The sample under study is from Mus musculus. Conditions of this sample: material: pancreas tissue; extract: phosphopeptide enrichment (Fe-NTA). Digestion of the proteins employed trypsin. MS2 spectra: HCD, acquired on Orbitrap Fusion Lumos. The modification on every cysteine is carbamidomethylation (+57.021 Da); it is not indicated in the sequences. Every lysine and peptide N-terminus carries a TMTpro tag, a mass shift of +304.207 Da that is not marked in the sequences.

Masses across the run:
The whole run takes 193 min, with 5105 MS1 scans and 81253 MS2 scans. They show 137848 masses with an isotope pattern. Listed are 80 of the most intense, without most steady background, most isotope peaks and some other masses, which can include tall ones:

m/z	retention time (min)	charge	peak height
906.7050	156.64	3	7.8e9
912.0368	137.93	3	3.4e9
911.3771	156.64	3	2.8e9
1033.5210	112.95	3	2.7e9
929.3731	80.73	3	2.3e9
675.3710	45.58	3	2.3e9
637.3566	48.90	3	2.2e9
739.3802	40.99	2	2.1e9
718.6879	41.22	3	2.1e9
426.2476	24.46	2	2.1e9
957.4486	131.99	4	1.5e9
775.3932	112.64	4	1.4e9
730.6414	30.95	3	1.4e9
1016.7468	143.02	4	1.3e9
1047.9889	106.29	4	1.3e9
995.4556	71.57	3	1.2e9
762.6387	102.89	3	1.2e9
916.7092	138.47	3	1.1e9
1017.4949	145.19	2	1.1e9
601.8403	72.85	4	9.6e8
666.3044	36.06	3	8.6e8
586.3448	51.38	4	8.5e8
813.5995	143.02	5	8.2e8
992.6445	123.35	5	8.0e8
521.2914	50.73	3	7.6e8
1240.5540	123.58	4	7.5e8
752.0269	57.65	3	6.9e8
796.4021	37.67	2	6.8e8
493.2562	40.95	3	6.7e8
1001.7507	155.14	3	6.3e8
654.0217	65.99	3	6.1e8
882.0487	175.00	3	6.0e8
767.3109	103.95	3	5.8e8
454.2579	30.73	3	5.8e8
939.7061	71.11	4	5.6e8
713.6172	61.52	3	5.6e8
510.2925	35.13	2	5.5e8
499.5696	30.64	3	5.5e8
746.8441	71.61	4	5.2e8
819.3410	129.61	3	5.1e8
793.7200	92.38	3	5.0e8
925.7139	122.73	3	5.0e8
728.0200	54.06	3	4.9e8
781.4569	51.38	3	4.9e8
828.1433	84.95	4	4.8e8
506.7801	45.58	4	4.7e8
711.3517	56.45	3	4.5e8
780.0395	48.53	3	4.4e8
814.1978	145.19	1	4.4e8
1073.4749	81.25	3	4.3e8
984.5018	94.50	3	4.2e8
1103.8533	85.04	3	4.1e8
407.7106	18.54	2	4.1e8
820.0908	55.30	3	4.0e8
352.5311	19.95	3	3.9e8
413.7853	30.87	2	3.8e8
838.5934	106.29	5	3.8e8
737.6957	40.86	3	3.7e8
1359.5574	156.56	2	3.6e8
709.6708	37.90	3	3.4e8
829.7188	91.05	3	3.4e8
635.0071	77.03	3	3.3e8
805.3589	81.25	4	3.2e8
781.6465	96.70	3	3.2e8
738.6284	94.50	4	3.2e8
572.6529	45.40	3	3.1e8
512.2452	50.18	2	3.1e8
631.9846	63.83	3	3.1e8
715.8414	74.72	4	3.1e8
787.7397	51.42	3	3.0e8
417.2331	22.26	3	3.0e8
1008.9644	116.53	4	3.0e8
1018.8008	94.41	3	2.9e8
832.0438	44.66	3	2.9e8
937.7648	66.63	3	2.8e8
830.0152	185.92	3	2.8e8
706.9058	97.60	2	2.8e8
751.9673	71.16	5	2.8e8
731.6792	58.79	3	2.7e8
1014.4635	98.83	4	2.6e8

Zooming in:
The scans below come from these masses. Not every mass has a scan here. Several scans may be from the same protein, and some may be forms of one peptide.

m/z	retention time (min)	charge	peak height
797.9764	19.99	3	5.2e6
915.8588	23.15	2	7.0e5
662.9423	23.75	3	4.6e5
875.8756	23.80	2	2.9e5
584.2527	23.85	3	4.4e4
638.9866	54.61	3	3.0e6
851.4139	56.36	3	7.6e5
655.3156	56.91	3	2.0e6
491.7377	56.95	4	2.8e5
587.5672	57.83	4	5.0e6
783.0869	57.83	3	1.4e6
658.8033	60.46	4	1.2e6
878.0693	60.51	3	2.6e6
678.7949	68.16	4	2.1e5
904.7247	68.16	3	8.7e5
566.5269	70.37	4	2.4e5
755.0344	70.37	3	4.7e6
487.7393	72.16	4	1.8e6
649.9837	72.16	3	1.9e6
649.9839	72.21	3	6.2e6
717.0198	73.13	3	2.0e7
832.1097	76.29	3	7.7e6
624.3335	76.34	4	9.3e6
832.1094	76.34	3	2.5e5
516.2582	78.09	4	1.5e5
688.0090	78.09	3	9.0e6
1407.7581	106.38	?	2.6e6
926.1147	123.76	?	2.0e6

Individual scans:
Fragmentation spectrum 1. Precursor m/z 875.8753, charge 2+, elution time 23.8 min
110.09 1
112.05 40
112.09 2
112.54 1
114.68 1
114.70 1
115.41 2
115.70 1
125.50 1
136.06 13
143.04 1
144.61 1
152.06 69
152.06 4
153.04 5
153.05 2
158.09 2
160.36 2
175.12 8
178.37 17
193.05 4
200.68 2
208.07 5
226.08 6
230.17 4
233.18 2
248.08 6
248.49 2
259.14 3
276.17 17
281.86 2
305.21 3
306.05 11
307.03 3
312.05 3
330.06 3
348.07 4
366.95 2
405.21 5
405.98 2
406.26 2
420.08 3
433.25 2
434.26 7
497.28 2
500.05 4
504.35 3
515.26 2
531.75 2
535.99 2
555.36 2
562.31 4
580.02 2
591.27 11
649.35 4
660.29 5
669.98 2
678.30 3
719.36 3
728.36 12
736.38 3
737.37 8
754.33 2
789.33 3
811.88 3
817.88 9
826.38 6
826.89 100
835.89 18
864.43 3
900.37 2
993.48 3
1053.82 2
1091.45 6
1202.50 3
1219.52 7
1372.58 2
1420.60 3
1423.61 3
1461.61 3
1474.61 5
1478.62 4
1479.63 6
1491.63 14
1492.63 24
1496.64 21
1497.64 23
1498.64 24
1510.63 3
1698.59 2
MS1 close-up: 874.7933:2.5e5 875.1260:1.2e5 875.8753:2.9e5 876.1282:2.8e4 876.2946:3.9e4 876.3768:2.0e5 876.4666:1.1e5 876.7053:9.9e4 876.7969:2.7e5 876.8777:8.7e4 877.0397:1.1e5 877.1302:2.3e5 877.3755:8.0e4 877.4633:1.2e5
Top candidate: EQSSQES(ph)GEETR (99%)
Source protein: Secretogranin-1 (Chgb, P16014)
Matched peaks: 112.09 (imm R-17) | 158.09 (y_1-17) | 175.12 (y_1) | 259.14 (y_2-17) | 276.17 (y_2) | 305.21 (tag ion) | 405.21 (y_3) | 406.26 (a_1) | 434.26 (b_1) | 562.31 (b_2) | 591.27 (y_5) | 649.35 (b_3) | 660.29 (y_6-98) | 719.36 (b_4-17) | 736.38 (b_4) | 789.33 (y_7-98) | 826.89 (precursor-98(2+)) | 864.43 (b_5) | 993.48 (b_6) | 1091.45 (y_10-98) | 1219.52 (y_11-98)

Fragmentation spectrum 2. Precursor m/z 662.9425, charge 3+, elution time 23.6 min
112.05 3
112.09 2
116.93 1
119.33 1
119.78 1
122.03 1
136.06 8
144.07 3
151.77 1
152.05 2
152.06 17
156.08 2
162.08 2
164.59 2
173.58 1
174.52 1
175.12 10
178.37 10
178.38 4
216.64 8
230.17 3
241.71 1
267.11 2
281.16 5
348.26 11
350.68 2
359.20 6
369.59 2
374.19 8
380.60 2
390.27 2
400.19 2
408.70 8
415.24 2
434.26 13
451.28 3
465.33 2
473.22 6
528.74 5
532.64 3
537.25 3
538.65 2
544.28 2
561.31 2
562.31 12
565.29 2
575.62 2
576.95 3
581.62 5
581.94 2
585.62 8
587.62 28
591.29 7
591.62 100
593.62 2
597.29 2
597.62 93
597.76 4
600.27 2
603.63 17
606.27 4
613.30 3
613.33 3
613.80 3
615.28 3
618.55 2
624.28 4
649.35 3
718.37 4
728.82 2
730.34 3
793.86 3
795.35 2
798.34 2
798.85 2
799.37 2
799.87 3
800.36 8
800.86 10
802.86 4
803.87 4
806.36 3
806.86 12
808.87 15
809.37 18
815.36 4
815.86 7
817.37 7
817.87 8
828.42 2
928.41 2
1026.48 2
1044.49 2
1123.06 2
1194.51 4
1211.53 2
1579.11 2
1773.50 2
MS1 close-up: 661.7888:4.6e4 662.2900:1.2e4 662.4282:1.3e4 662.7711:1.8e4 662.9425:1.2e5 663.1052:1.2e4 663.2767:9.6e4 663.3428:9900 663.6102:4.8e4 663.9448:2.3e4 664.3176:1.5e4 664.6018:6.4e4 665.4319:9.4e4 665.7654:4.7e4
Relative to scan 1, this peptide measures about 236.07 Da heavier. Recurring here: that scan's b_1, b_2, b_3 and y_1.
Top candidate: EQSS(ph)QES(ph)GEETRR (85%)
Source protein: Secretogranin-1 (Chgb, P16014)
Matched peaks: 112.09 (imm R-17) | 175.12 (y_1) | 216.64 (y_3(2+)) | 281.16 (y_4(2+)) | 374.19 (y_6(2+)) | 408.70 (y_7-98(2+)) | 415.24 (y_3-17) | 434.26 (b_1) | 473.22 (y_8-98(2+)) | 537.25 (y_9-98(2+)) | 544.28 (y_4-17) | 561.31 (y_4) | 562.31 (b_2) | 649.35 (b_3) | 718.37 (b_4-98) | 730.34 (y_6-17)

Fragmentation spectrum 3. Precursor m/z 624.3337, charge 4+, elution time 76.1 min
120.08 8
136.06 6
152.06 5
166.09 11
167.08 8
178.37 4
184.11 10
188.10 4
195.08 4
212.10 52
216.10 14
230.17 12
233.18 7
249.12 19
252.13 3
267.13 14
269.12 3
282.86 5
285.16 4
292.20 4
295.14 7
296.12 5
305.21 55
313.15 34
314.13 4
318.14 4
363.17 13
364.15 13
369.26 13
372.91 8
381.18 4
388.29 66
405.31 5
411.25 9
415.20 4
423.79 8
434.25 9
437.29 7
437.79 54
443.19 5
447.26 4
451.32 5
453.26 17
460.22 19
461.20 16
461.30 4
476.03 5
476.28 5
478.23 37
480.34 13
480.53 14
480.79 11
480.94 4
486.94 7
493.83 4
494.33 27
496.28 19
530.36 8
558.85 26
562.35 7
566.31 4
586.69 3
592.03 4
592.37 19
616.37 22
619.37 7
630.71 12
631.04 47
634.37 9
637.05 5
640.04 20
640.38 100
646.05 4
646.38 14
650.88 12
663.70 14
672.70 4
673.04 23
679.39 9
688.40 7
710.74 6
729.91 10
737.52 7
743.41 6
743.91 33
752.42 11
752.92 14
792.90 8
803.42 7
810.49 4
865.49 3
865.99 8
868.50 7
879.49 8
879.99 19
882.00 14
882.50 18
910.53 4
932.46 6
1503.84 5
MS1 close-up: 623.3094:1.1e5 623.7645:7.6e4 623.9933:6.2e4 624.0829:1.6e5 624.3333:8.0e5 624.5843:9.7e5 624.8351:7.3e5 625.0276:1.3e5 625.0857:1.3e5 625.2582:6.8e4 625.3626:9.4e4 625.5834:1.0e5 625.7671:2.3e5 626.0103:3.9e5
Top candidate: KHIEDS(ph)GEKPNTF (99%)
Source protein: Secretogranin-1 (Chgb, P16014)
Matched peaks: 120.08 (imm F) | 166.09 (y_1) | 249.12 (y_2-18) | 267.13 (y_2) | 292.20 (b_2(3+)) | 295.14 (PNT-18 internal) | 305.21 (tag ion) | 313.15 (PNT internal) | 363.17 (y_3-18) | 364.15 (y_3-17) | 369.26 (b_1(2+)) | 372.91 (b_4(3+)) | 381.18 (y_3) | 411.25 (b_5(3+)) | 437.79 (b_2(2+)) | 447.26 (y_5-17(2+)) | 460.22 (y_4-18) | 461.20 (y_4-17) | 478.23 (y_4) | 494.33 (b_3(2+)) | 558.85 (b_4(2+)) | 616.37 (b_5(2+)) | 619.37 (GEK internal) | 650.88 (b_6-98(2+)) | 673.04 (b_9(3+)) | 679.39 (b_7-98(2+)) | 737.52 (b_1) | 743.91 (b_8-98(2+)) | 792.90 (b_8(2+)) | 910.53 (y_5)

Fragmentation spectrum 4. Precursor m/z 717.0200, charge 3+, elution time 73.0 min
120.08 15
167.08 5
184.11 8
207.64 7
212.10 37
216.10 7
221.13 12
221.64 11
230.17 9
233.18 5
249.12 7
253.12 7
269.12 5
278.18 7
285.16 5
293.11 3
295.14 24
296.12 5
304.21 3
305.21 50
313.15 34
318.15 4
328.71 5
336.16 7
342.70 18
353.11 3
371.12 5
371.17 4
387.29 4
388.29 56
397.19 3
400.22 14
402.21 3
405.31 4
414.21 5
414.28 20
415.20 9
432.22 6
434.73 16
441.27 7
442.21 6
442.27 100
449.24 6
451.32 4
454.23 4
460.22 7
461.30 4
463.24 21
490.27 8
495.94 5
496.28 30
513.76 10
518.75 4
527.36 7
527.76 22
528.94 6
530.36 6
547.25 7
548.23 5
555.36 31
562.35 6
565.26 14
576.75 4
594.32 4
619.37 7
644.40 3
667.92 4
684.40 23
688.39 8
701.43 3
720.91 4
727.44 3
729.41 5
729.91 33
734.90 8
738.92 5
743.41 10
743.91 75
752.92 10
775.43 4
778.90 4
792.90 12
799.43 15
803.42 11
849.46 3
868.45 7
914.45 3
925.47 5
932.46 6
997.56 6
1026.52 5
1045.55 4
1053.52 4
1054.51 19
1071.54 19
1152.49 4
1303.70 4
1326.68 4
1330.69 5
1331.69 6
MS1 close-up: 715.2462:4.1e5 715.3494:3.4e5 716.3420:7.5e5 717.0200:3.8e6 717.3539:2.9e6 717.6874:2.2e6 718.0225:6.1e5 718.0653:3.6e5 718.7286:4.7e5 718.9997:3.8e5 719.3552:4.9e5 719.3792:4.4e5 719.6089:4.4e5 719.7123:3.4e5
Top candidate: HIEDS(ph)GEKPNTFS (99%)
Source protein: Secretogranin-1 (Chgb, P16014)
Matched peaks: 120.08 (imm F) | 184.11 (PN-28 internal) | 212.10 (PN internal) | 216.10 (NT internal) | 221.13 (TF-28 internal) | 221.64 (b_1(2+)) | 249.12 (TF internal) | 253.12 (y_2) | 278.18 (b_2(2+)) | 295.14 (PNT-18 internal) | 305.21 (tag ion) | 313.15 (PNT internal) | 336.16 (y_3-18) | 342.70 (b_3(2+)) | 400.22 (b_4(2+)) | 414.28 (a_1) | 434.73 (b_5-98(2+)) | 442.27 (b_1) | 460.22 (PNTF internal) | 463.24 (b_6-98(2+)) | 527.36 (a_2) | 527.76 (b_7-98(2+)) | 530.36 (KP internal) | 547.25 (y_5-18) | 548.23 (y_5-17) | 555.36 (b_2) | 562.35 (EK internal) | 565.26 (y_5) | 576.75 (b_7(2+)) | 619.37 (GEK internal) | 644.40 (KPN internal) | 684.40 (b_3) | 743.91 (b_8-98(2+)) | 792.90 (b_8(2+)) | 799.43 (b_4) | 849.46 (b_10-98(2+)) | 868.45 (b_5-98) | 925.47 (b_6-98) | 997.56 (y_6) | 1054.51 (b_7-98) | 1152.49 (b_7)

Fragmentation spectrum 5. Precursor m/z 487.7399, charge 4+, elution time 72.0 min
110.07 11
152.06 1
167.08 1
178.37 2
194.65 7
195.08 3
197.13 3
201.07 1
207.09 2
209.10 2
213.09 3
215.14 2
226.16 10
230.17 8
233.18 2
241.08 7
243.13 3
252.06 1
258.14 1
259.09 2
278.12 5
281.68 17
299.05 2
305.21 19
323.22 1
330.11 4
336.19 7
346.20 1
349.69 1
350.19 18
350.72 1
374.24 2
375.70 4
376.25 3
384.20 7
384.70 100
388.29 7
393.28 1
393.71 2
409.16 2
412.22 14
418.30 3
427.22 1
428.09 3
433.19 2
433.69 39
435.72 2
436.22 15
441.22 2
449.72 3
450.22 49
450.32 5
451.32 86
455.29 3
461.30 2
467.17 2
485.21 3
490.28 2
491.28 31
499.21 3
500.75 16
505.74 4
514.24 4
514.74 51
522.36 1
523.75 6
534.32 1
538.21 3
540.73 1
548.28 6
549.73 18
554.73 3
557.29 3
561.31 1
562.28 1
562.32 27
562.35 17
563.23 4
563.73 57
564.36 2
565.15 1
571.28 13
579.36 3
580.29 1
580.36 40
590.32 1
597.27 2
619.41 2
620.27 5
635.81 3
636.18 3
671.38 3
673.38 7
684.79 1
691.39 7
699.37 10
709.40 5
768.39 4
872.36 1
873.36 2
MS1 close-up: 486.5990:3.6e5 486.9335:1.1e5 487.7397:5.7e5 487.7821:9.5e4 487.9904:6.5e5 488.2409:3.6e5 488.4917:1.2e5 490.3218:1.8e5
Top candidate: ADAHS(ph)MELEEK (99%)
Source protein: Secretogranin-1 (Chgb, P16014)
Matched peaks: 110.07 (imm H) | 209.10 (AH internal) | 215.14 (EL-28 internal) | 226.16 (y_1(2+)) | 241.08 (EE-18 internal) | 243.13 (EL internal) | 259.09 (EE internal) | 281.68 (y_2-18(2+)) | 299.05 (S(ph)M internal) | 305.21 (tag ion) | 346.20 (y_3-18(2+)) | 350.19 (b_4(2+)) | 376.25 (b_1) | 384.70 (b_5-98(2+)) | 428.09 (S(ph)ME internal) | 433.69 (b_5(2+)) | 450.22 (b_6-98(2+)) | 451.32 (y_1) | 491.28 (b_2) | 499.21 (b_6(2+)) | 514.74 (b_7-98(2+)) | 534.32 (a_3) | 554.73 (b_7-18(2+)) | 562.32 (b_3) | 562.35 (y_2-18) | 563.73 (b_7(2+)) | 565.15 (HS(ph)ME internal) | 571.28 (b_8-98(2+)) | 580.36 (y_2) | 620.27 (b_8(2+)) | 635.81 (b_9-98(2+)) | 671.38 (a_4) | 684.79 (b_9(2+)) | 691.39 (y_3-18) | 699.37 (b_4) | 709.40 (y_3) | 768.39 (b_5-98)

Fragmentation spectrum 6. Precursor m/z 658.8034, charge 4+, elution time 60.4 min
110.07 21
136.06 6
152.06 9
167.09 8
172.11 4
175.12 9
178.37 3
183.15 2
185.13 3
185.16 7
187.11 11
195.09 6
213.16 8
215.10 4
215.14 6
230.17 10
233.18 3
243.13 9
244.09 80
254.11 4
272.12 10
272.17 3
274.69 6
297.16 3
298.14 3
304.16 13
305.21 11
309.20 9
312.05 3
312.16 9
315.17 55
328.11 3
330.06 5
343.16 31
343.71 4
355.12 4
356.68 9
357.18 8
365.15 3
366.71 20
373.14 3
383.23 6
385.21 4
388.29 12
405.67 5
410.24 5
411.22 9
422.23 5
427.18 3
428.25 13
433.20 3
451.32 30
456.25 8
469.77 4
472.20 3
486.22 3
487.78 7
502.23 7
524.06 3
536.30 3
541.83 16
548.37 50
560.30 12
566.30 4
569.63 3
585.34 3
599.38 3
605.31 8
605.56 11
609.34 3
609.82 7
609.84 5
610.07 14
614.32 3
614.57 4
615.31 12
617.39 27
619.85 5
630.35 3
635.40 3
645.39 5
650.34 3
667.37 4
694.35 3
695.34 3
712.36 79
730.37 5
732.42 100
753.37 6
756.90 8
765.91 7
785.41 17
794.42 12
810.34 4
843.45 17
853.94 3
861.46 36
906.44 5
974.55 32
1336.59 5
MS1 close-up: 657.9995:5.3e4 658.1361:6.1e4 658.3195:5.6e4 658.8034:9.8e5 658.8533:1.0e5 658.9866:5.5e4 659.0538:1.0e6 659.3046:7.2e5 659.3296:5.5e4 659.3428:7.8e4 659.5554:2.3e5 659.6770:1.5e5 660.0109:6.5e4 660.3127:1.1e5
Top candidate: SGSNKSS(ph)YEGHPLS(ph)EER (85%) / SGSNKS(ph)SYEGHPLS(ph)EER (10%)
The site of the modification is ambiguous.
Source protein: Secretogranin-1 (Chgb, P16014)
Matched peaks, taking the likeliest candidate: 110.07 (imm H) | 175.12 (y_1) | 304.16 (y_2) | 305.21 (tag ion) | 356.68 (y_6-98(2+)) | 405.67 (y_6(2+)) | 433.20 (y_3) | 502.23 (y_4-98) | 536.30 (b_3) | 541.83 (b_5(2+)) | 585.34 (b_6(2+)) | 615.31 (y_5-98) | 619.85 (b_7-98(2+)) | 650.34 (b_4) | 712.36 (y_6-98) | 765.91 (b_9-98(2+)) | 794.42 (b_10-98(2+)) | 810.34 (y_6) | 906.44 (y_8-98)

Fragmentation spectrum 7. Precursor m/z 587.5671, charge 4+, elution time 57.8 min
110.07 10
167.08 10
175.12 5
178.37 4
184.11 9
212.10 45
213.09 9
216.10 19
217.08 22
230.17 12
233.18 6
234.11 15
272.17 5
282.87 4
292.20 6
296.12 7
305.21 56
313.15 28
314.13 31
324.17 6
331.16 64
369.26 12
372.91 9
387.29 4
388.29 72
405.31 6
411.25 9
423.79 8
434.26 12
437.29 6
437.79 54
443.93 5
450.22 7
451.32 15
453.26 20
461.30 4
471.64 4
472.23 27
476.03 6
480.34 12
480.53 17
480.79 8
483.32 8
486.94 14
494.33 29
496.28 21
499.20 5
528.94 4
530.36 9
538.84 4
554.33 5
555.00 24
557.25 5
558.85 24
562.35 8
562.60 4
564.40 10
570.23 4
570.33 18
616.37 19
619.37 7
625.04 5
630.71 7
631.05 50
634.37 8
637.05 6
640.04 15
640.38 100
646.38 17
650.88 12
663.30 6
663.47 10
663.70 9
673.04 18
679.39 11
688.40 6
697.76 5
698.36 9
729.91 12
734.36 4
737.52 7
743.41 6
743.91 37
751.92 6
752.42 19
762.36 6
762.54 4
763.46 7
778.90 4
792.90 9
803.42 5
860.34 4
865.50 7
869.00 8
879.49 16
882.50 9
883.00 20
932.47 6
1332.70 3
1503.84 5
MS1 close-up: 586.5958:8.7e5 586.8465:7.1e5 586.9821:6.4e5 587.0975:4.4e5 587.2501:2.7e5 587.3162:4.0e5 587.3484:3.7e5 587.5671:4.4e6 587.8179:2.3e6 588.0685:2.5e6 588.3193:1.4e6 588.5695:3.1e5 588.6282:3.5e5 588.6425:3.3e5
Relative to scan 3, the neutral mass is about 147.07 Da lighter. The peaks in common include scan 3's b_2(3+), b_3(2+), b_4(2+), b_4(3+), b_5(2+), b_5(3+), b_8(2+) and b_9(3+). Shifted by that mass: that scan's y_3 to 234.11 (y_2 here), y_4 to 331.16 (y_3 here), y_5 to 763.46 (y_4 here).
Top candidate: KHIEDS(ph)GEKPNT (99%)
Source protein: Secretogranin-1 (Chgb, P16014)
Matched peaks: 110.07 (imm H) | 216.10 (y_2-18) | 217.08 (y_2-17) | 234.11 (y_2) | 292.20 (b_2(3+)) | 305.21 (tag ion) | 313.15 (y_3-18) | 314.13 (y_3-17) | 331.16 (y_3) | 369.26 (b_1(2+)) | 372.91 (b_4(3+)) | 411.25 (b_5(3+)) | 437.79 (b_2(2+)) | 494.33 (b_3(2+)) | 528.94 (b_8(3+)) | 558.85 (b_4(2+)) | 616.37 (b_5(2+)) | 619.37 (GEK internal) | 650.88 (b_6-98(2+)) | 673.04 (b_9(3+)) | 679.39 (b_7-98(2+)) | 737.52 (b_1) | 743.91 (b_8-98(2+)) | 763.46 (y_4) | 792.90 (b_8(2+))

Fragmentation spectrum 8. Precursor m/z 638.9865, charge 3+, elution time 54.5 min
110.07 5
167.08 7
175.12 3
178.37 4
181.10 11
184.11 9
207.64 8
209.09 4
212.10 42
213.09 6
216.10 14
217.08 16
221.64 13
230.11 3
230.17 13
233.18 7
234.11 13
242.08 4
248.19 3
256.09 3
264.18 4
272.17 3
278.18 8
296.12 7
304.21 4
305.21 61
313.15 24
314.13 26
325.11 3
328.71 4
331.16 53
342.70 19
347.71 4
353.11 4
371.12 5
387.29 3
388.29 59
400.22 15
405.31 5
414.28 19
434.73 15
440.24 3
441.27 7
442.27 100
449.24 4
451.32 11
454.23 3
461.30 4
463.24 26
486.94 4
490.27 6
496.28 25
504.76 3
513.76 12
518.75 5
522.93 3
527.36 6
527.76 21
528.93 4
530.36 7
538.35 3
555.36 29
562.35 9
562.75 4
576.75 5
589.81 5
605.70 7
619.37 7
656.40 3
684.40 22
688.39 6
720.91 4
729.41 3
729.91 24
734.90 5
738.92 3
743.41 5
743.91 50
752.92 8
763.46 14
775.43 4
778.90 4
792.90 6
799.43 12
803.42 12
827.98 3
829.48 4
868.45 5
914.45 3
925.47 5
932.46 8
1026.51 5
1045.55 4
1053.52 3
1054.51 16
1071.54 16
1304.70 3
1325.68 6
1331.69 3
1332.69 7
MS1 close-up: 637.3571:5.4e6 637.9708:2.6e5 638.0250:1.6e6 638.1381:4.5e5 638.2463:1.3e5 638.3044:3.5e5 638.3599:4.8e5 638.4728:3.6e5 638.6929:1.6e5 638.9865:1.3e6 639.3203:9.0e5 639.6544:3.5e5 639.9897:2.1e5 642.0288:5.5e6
Compared with scan 4, the neutral mass is about 234.10 Da lighter. The peaks in common include that scan's b_2, b_2(2+), b_3, b_3(2+), b_4, b_4(2+), b_7(2+) and b_8(2+). Moved by the same mass: that scan's y_5 to 331.16 (y_3 here), y_6 to 763.46 (y_4 here).
Top candidate: HIEDS(ph)GEKPNT (99%)
Source protein: Secretogranin-1 (Chgb, P16014)
Matched peaks: 110.07 (imm H) | 184.11 (PN-28 internal) | 212.10 (PN internal) | 216.10 (y_2-18) | 217.08 (y_2-17) | 221.64 (b_1(2+)) | 234.11 (y_2) | 278.18 (b_2(2+)) | 305.21 (tag ion) | 313.15 (y_3-18) | 314.13 (y_3-17) | 331.16 (y_3) | 342.70 (b_3(2+)) | 400.22 (b_4(2+)) | 414.28 (a_1) | 434.73 (b_5-98(2+)) | 442.27 (b_1) | 463.24 (b_6-98(2+)) | 527.36 (a_2) | 527.76 (b_7-98(2+)) | 530.36 (KP internal) | 555.36 (b_2) | 562.35 (EK internal) | 576.75 (b_7(2+)) | 619.37 (GEK internal) | 656.40 (a_3) | 684.40 (b_3) | 743.91 (b_8-98(2+)) | 763.46 (y_4) | 792.90 (b_8(2+)) | 799.43 (b_4) | 868.45 (b_5-98) | 925.47 (b_6-98) | 1054.51 (b_7-98)

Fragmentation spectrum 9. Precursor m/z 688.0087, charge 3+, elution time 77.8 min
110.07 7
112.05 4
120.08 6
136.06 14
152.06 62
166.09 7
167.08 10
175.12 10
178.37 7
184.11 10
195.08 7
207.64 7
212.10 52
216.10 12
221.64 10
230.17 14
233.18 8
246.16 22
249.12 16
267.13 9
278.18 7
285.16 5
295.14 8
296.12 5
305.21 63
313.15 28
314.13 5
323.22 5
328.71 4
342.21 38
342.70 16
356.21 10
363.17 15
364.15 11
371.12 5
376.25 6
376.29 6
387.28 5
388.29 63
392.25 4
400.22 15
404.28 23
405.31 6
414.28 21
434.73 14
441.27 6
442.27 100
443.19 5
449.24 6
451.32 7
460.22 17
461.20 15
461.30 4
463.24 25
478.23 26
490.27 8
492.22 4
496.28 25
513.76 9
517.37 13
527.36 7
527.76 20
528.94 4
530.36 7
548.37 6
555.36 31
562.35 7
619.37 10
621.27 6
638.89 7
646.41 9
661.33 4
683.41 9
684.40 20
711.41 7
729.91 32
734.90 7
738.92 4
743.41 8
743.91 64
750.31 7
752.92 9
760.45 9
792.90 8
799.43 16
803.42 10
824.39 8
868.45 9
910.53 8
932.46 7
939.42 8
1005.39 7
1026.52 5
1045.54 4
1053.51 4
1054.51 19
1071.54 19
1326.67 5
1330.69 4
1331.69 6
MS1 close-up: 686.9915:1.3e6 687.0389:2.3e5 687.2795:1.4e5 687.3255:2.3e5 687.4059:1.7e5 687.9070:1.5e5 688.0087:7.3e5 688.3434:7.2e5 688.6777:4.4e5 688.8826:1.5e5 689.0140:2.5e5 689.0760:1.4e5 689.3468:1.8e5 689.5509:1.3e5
Against scan 4, this peptide measures about 87.03 Da lighter. Shared peaks include scan 4's b_1(2+), b_2, b_2(2+), b_3, b_3(2+), b_4, b_4(2+) and b_8(2+). Moved by the same mass: scan 4's y_2 to 166.09 (y_1 here), y_5 to 478.23 (y_4 here), y_6 to 910.53 (y_5 here).
Top candidate: HIEDS(ph)GEKPNTF (99%)
Source protein: Secretogranin-1 (Chgb, P16014)
Matched peaks: 110.07 (imm H) | 120.08 (imm F) | 166.09 (y_1) | 221.64 (b_1(2+)) | 249.12 (y_2-18) | 267.13 (y_2) | 278.18 (b_2(2+)) | 295.14 (PNT-18 internal) | 305.21 (tag ion) | 313.15 (PNT internal) | 342.70 (b_3(2+)) | 363.17 (y_3-18) | 364.15 (y_3-17) | 400.22 (b_4(2+)) | 414.28 (a_1) | 434.73 (b_5-98(2+)) | 442.27 (b_1) | 460.22 (y_4-18) | 461.20 (y_4-17) | 463.24 (b_6-98(2+)) | 478.23 (y_4) | 527.36 (a_2) | 527.76 (b_7-98(2+)) | 555.36 (b_2) | 619.37 (GEK internal) | 684.40 (b_3) | 743.91 (b_8-98(2+)) | 792.90 (b_8(2+)) | 799.43 (b_4) | 868.45 (b_5-98) | 910.53 (y_5) | 1054.51 (b_7-98)

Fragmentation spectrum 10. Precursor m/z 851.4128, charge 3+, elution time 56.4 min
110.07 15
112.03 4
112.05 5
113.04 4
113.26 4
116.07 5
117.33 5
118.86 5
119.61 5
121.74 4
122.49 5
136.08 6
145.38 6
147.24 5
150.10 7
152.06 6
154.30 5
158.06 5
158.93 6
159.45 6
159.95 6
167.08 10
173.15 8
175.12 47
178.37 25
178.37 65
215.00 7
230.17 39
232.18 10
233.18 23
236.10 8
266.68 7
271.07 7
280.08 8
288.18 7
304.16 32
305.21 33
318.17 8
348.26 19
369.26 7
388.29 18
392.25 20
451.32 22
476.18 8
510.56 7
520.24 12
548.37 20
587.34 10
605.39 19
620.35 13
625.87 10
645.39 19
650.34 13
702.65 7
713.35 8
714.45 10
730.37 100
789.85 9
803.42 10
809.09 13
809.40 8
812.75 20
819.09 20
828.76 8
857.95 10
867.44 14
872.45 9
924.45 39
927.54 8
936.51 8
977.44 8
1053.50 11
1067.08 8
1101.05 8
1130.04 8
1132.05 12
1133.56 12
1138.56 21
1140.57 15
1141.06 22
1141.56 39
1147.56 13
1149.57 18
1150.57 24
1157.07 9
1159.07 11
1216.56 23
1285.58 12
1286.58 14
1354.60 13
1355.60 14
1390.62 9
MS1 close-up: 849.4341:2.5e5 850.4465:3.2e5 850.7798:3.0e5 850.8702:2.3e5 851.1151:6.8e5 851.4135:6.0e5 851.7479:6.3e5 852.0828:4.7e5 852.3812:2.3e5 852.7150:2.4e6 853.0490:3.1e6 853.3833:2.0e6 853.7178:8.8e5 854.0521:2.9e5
Compared with scan 6, this peptide measures about 79.97 Da lighter. The peaks in common include that scan's b_4, y_1 and y_2. Moved by the same mass: that scan's y_6 to 730.37.
Top candidate: SGSNKSS(ph)YEGHPLSEER (70%) / SGS(ph)NKSSYEGHPLSEER (20%) / SGSNKS(ph)SYEGHPLSEER (10%)
The site of the modification is ambiguous.
Source protein: Secretogranin-1 (Chgb, P16014)
Matched peaks, taking the likeliest candidate: 110.07 (imm H) | 136.08 (imm Y) | 175.12 (y_1) | 304.16 (y_2) | 305.21 (tag ion) | 392.25 (b_1) | 520.24 (y_4) | 650.34 (b_4) | 713.35 (y_6-17) | 730.37 (y_6) | 867.44 (y_7) | 924.45 (y_8) | 1053.50 (y_9) | 1140.57 (b_16-98(2+)) | 1141.06 (b_16-98(2+) M+1) | 1141.56 (b_16-98(2+) M+2) | 1216.56 (y_10) | 1285.58 (y_11-98) | 1286.58 (y_11-98 M+1)

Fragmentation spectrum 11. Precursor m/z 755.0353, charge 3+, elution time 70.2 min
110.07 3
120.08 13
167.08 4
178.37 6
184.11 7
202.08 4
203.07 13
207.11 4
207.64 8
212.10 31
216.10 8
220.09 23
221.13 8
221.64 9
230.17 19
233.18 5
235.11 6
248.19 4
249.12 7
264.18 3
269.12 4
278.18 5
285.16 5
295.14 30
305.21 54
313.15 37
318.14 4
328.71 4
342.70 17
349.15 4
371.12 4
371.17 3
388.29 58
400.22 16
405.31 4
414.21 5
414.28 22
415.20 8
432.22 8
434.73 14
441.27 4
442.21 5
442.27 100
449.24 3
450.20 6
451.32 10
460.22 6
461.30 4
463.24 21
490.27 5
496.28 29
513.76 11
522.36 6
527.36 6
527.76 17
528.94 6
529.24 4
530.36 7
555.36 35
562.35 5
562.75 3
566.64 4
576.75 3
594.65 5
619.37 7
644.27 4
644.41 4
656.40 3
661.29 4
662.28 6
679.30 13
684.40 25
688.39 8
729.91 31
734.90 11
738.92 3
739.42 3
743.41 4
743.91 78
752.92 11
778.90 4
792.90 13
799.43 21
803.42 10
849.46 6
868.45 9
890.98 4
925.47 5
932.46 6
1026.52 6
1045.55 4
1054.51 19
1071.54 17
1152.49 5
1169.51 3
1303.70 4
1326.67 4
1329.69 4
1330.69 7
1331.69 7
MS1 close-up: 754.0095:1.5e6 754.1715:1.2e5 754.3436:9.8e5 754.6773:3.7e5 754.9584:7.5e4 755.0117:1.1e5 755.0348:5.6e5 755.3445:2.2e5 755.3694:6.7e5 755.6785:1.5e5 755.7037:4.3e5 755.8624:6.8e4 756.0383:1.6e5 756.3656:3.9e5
Against scan 4, this peptide measures about 114.05 Da heavier. Recurring here: that scan's b_2(2+), b_3, b_3(2+), b_4, b_4(2+), b_7, b_7(2+) and b_8(2+). Shifted by that mass: that scan's y_5 to 679.30 (y_6 here).
Top candidate: HIEDS(ph)GEKPNTFSN (99%)
Source protein: Secretogranin-1 (Chgb, P16014)
Matched peaks: 110.07 (imm H) | 120.08 (imm F) | 184.11 (PN-28 internal) | 202.08 (y_2-18) | 203.07 (y_2-17) | 207.11 (FS-28 internal) | 212.10 (PN internal) | 216.10 (NT internal) | 220.09 (y_2) | 221.13 (TF-28 internal) | 221.64 (b_1(2+)) | 235.11 (FS internal) | 249.12 (TF internal) | 278.18 (b_2(2+)) | 295.14 (PNT-18 internal) | 305.21 (tag ion) | 313.15 (PNT internal) | 342.70 (b_3(2+)) | 349.15 (y_3-18) | 400.22 (b_4(2+)) | 414.28 (a_1) | 434.73 (b_5-98(2+)) | 442.27 (b_1) | 450.20 (y_4-18) | 460.22 (PNTF internal) | 463.24 (b_6-98(2+)) | 527.36 (a_2) | 527.76 (b_7-98(2+)) | 530.36 (KP internal) | 555.36 (b_2) | 562.35 (EK internal) | 576.75 (b_7(2+)) | 619.37 (GEK internal) | 644.41 (KPN internal) | 656.40 (a_3) | 661.29 (y_6-18) | 662.28 (y_6-17) | 679.30 (y_6) | 684.40 (b_3) | 743.91 (b_8-98(2+)) | 792.90 (b_8(2+)) | 799.43 (b_4) | 849.46 (b_10-98(2+)) | 868.45 (b_5-98) | 925.47 (b_6-98) | 1054.51 (b_7-98) | 1152.49 (b_7)

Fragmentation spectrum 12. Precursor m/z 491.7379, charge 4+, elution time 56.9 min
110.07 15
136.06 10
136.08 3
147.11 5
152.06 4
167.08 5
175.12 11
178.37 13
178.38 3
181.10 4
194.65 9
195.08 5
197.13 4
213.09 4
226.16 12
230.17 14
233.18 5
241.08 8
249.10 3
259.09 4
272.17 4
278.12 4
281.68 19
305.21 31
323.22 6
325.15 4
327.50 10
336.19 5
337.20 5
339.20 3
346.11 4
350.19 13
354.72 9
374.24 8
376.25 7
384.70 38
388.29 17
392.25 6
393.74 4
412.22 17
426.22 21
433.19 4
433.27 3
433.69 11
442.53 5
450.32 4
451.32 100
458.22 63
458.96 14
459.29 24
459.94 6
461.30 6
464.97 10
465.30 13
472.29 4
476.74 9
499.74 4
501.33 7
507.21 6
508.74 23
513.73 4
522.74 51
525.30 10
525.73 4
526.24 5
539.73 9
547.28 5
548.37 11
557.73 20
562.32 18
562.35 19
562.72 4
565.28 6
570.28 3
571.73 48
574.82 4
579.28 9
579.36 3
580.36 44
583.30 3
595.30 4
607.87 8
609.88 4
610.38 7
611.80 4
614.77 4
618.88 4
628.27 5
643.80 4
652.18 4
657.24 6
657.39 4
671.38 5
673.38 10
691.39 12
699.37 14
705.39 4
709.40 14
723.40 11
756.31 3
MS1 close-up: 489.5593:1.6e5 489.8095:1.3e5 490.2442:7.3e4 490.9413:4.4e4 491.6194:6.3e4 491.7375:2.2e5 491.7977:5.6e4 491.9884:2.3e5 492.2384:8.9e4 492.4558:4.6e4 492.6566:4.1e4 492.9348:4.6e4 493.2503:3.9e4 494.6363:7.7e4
Against scan 5, this peptide measures about 15.99 Da heavier. Shared peaks include scan 5's b_3, b_4, b_4(2+), b_5(2+), y_1, y_1(2+), y_2 and y_3. Moved by the same mass, divided by the ion's charge: scan 5's b_6(2+) to 507.21, b_7(2+) to 571.73, b_8(2+) to 628.27.
Top candidate: ADAHS(ph)M(ox)ELEEK (99%)
Source protein: Secretogranin-1 (Chgb, P16014)
Matched peaks: 110.07 (imm H) | 226.16 (y_1(2+)) | 241.08 (EE-18 internal) | 259.09 (EE internal) | 281.68 (y_2-18(2+)) | 305.21 (tag ion) | 350.19 (b_4(2+)) | 376.25 (b_1) | 384.70 (b_5-98(2+)) | 433.69 (b_5(2+)) | 451.32 (y_1) | 458.22 (b_6-98(2+)) | 507.21 (b_6(2+)) | 522.74 (b_7-98(2+)) | 562.32 (b_3) | 562.35 (y_2-18) | 562.72 (b_7-18(2+)) | 571.73 (b_7(2+)) | 579.28 (b_8-98(2+)) | 580.36 (y_2) | 628.27 (b_8(2+)) | 643.80 (b_9-98(2+)) | 671.38 (a_4) | 691.39 (y_3-18) | 699.37 (b_4) | 709.40 (y_3)

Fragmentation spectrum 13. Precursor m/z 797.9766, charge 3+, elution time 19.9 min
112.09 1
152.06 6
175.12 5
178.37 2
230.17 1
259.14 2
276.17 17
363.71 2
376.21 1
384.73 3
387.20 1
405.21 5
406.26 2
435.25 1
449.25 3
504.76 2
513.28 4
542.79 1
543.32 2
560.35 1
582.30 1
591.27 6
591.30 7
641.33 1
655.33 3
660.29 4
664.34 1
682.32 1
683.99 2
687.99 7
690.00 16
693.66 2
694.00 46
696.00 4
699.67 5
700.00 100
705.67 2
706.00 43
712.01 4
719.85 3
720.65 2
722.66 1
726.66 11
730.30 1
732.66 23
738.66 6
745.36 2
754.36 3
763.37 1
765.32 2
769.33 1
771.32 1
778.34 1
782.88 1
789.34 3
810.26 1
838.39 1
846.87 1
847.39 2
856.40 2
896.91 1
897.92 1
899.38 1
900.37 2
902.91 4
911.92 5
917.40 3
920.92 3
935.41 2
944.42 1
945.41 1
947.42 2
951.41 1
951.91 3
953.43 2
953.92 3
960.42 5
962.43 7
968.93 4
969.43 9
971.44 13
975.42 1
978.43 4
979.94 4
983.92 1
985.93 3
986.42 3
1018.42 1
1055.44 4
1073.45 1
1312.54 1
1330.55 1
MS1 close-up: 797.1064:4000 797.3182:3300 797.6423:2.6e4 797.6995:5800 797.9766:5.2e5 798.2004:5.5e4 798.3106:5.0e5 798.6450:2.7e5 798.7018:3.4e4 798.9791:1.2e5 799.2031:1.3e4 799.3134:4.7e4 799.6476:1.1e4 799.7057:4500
Top candidate: THS(ph)REQSS(ph)QES(ph)GEETR (50%) / THS(ph)REQS(ph)SQES(ph)GEETR (35%) / THS(ph)REQS(ph)S(ph)QESGEETR (5%)
The site of the modification is ambiguous.
Source protein: Secretogranin-1 (Chgb, P16014)
Matched peaks, taking the likeliest candidate: 112.09 (imm R-17) | 175.12 (y_1) | 259.14 (y_2-17) | 276.17 (y_2) | 384.73 (b_4-98(2+)) | 387.20 (y_3-18) | 405.21 (y_3) | 406.26 (b_1) | 449.25 (b_5-98(2+)) | 513.28 (b_6-98(2+)) | 543.32 (b_2) | 591.27 (y_5) | 660.29 (y_6-98) | 682.32 (a_3) | 765.32 (precursor-98(3+)) | 789.34 (y_7-98) | 917.40 (y_8-98) | 978.43 (b_5-17)

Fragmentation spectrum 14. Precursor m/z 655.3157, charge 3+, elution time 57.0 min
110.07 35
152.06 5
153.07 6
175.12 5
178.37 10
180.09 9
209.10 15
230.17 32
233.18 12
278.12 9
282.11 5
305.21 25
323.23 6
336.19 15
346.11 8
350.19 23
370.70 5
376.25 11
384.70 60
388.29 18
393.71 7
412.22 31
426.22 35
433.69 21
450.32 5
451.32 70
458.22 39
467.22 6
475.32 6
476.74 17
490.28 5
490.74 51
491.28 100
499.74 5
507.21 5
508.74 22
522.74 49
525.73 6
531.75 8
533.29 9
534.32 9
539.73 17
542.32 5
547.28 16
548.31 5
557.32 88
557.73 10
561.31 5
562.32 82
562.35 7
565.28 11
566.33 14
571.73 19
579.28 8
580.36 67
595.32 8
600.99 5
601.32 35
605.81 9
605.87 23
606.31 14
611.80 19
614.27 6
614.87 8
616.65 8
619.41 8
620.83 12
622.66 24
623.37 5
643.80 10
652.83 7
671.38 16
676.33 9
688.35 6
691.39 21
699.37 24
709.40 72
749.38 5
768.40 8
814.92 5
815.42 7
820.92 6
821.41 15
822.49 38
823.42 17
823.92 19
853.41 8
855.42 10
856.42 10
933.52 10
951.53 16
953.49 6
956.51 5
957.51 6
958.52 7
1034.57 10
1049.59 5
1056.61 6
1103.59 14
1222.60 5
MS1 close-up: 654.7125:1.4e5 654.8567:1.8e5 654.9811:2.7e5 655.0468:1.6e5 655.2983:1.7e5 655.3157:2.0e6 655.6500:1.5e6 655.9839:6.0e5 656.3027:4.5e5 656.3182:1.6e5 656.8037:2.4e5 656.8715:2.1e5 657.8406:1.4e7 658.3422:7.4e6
Same neutral mass as scan 12, at another charge and at about the same time. Recurring here: scan 12's b_4, b_4(2+), b_5(2+), b_6(2+), b_7(2+), y_1, y_2 and y_3.
Top candidate: ADAHS(ph)M(ox)ELEEK (99%)
Source protein: Secretogranin-1 (Chgb, P16014)
Matched peaks: 110.07 (imm H) | 209.10 (AH internal) | 305.21 (tag ion) | 350.19 (b_4(2+)) | 376.25 (b_1) | 384.70 (b_5-98(2+)) | 433.69 (b_5(2+)) | 451.32 (y_1) | 458.22 (b_6-98(2+)) | 491.28 (b_2) | 507.21 (b_6(2+)) | 522.74 (b_7-98(2+)) | 534.32 (a_3) | 562.32 (b_3) | 562.35 (y_2-18) | 571.73 (b_7(2+)) | 579.28 (b_8-98(2+)) | 580.36 (y_2) | 622.66 (precursor-98(3+)) | 643.80 (b_9-98(2+)) | 652.83 (y_8-98(2+)) | 671.38 (a_4) | 688.35 (y_9-98(2+)) | 691.39 (y_3-18) | 699.37 (b_4) | 709.40 (y_3) | 768.40 (b_5-98) | 822.49 (y_4) | 933.52 (y_5-18) | 951.53 (y_5) | 1034.57 (y_6-64)

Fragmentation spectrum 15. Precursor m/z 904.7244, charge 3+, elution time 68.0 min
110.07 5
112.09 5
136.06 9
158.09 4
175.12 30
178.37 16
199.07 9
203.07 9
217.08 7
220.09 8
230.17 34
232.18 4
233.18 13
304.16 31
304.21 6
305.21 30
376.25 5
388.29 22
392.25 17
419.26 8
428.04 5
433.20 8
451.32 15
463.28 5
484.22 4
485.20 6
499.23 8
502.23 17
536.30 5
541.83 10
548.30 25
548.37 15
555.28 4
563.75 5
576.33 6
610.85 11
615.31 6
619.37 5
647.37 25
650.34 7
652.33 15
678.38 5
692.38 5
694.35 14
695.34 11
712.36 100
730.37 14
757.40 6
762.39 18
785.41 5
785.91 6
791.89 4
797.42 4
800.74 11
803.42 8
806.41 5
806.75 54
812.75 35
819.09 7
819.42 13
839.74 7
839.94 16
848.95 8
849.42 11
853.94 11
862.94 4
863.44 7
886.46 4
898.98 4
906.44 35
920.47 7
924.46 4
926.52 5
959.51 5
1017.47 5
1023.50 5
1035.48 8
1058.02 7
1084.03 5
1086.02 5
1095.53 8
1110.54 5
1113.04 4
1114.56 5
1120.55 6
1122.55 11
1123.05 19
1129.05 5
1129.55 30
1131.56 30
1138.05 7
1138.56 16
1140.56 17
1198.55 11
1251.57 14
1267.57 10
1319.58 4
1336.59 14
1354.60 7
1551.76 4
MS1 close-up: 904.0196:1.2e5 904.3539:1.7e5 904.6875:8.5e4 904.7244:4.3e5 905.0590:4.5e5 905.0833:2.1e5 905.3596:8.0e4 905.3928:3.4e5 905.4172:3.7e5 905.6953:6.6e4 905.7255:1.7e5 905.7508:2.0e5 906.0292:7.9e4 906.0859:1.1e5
Against scan 6, this peptide measures about 79.97 Da heavier. Shared peaks include scan 6's b_3, b_4, b_5(2+), y_1, y_2 and y_3.
Top candidate: SGSNKS(ph)S(ph)YEGHPLS(ph)EER (95%)
Source protein: Secretogranin-1 (Chgb, P16014)
Matched peaks: 110.07 (imm H) | 112.09 (imm R-17) | 158.09 (y_1-17) | 175.12 (y_1) | 304.16 (y_2) | 305.21 (tag ion) | 392.25 (b_1) | 433.20 (y_3) | 502.23 (y_4-98) | 536.30 (b_3) | 541.83 (b_5(2+)) | 576.33 (b_6-98(2+)) | 615.31 (y_5-98) | 650.34 (b_4) | 712.36 (y_6-98) | 849.42 (y_7-98) | 906.44 (y_8-98) | 1035.48 (y_9-98) | 1198.55 (y_10-98)

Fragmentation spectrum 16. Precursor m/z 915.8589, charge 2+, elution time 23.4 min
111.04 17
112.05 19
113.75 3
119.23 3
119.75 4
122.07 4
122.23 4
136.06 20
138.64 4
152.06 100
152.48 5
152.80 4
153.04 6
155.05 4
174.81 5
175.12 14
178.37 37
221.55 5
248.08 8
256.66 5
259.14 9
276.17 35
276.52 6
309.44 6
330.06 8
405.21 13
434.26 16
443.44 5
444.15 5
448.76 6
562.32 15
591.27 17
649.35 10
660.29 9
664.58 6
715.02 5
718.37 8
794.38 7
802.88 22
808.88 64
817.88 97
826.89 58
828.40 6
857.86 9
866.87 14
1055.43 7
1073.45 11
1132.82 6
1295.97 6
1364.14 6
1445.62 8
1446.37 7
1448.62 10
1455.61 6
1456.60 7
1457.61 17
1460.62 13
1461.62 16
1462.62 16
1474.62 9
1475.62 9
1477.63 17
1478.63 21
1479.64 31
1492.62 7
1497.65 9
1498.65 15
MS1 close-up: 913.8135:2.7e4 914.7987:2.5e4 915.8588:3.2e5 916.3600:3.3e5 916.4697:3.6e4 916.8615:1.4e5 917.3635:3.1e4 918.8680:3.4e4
Against scan 1, this peptide measures about 79.97 Da heavier. The peaks in common include that scan's b_1, b_2, b_3, y_1, y_2, y_3 and y_5. Shifted by that mass: scan 1's b_6 to 1073.45.
Top candidate: EQSS(ph)QES(ph)GEETR (95%)
Source protein: Secretogranin-1 (Chgb, P16014)
Matched peaks: 175.12 (y_1) | 259.14 (y_2-17) | 276.17 (y_2) | 405.21 (y_3) | 434.26 (b_1) | 562.32 (b_2) | 591.27 (y_5) | 649.35 (b_3) | 660.29 (y_6-98) | 718.37 (b_4-98) | 866.87 (precursor-98(2+)) | 1055.43 (b_6-18) | 1073.45 (b_6)

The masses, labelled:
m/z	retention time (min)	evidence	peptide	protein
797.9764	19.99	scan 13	THS(ph)REQSS(ph)QES(ph)GEETR (site uncertain)	Chgb
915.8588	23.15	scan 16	EQSS(ph)QES(ph)GEETR	Chgb
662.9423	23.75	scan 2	EQSS(ph)QES(ph)GEETRR	Chgb
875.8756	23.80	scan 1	EQSSQES(ph)GEETR	Chgb
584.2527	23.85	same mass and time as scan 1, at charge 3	EQSSQES(ph)GEETR	Chgb
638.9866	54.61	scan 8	HIEDS(ph)GEKPNT	Chgb
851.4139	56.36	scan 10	SGSNKSS(ph)YEGHPLSEER (site uncertain)	Chgb
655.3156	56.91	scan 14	ADAHS(ph)M(ox)ELEEK	Chgb
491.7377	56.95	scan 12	ADAHS(ph)M(ox)ELEEK	Chgb
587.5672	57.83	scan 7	KHIEDS(ph)GEKPNT	Chgb
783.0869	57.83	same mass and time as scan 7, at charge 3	KHIEDS(ph)GEKPNT	Chgb
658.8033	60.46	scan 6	SGSNKSS(ph)YEGHPLS(ph)EER (site uncertain)	Chgb
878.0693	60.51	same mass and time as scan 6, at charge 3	SGSNKSS(ph)YEGHPLS(ph)EER (site uncertain)	Chgb
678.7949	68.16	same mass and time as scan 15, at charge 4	SGSNKS(ph)S(ph)YEGHPLS(ph)EER	Chgb
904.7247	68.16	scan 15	SGSNKS(ph)S(ph)YEGHPLS(ph)EER	Chgb
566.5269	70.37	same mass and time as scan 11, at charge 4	HIEDS(ph)GEKPNTFSN	Chgb
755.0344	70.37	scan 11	HIEDS(ph)GEKPNTFSN	Chgb
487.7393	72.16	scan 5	ADAHS(ph)MELEEK	Chgb
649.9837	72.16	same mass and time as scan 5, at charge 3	ADAHS(ph)MELEEK	Chgb
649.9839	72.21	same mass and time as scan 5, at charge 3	ADAHS(ph)MELEEK	Chgb
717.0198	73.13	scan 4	HIEDS(ph)GEKPNTFS	Chgb
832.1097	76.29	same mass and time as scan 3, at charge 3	KHIEDS(ph)GEKPNTF	Chgb
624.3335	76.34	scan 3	KHIEDS(ph)GEKPNTF	Chgb
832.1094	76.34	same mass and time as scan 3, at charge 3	KHIEDS(ph)GEKPNTF	Chgb
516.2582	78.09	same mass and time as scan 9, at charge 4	HIEDS(ph)GEKPNTF	Chgb
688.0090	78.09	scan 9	HIEDS(ph)GEKPNTF	Chgb
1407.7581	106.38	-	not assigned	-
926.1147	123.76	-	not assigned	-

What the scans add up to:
- Scans 1, 2, 3, 4, 5, 6, 7, 8, 9, 10, 11, 12, 13, 14, 15 and 16: 11 peptides of Secretogranin-1 (Chgb, P16014). These scans cover residues 185-199, 216-243 and 295-311 of its 677 residues.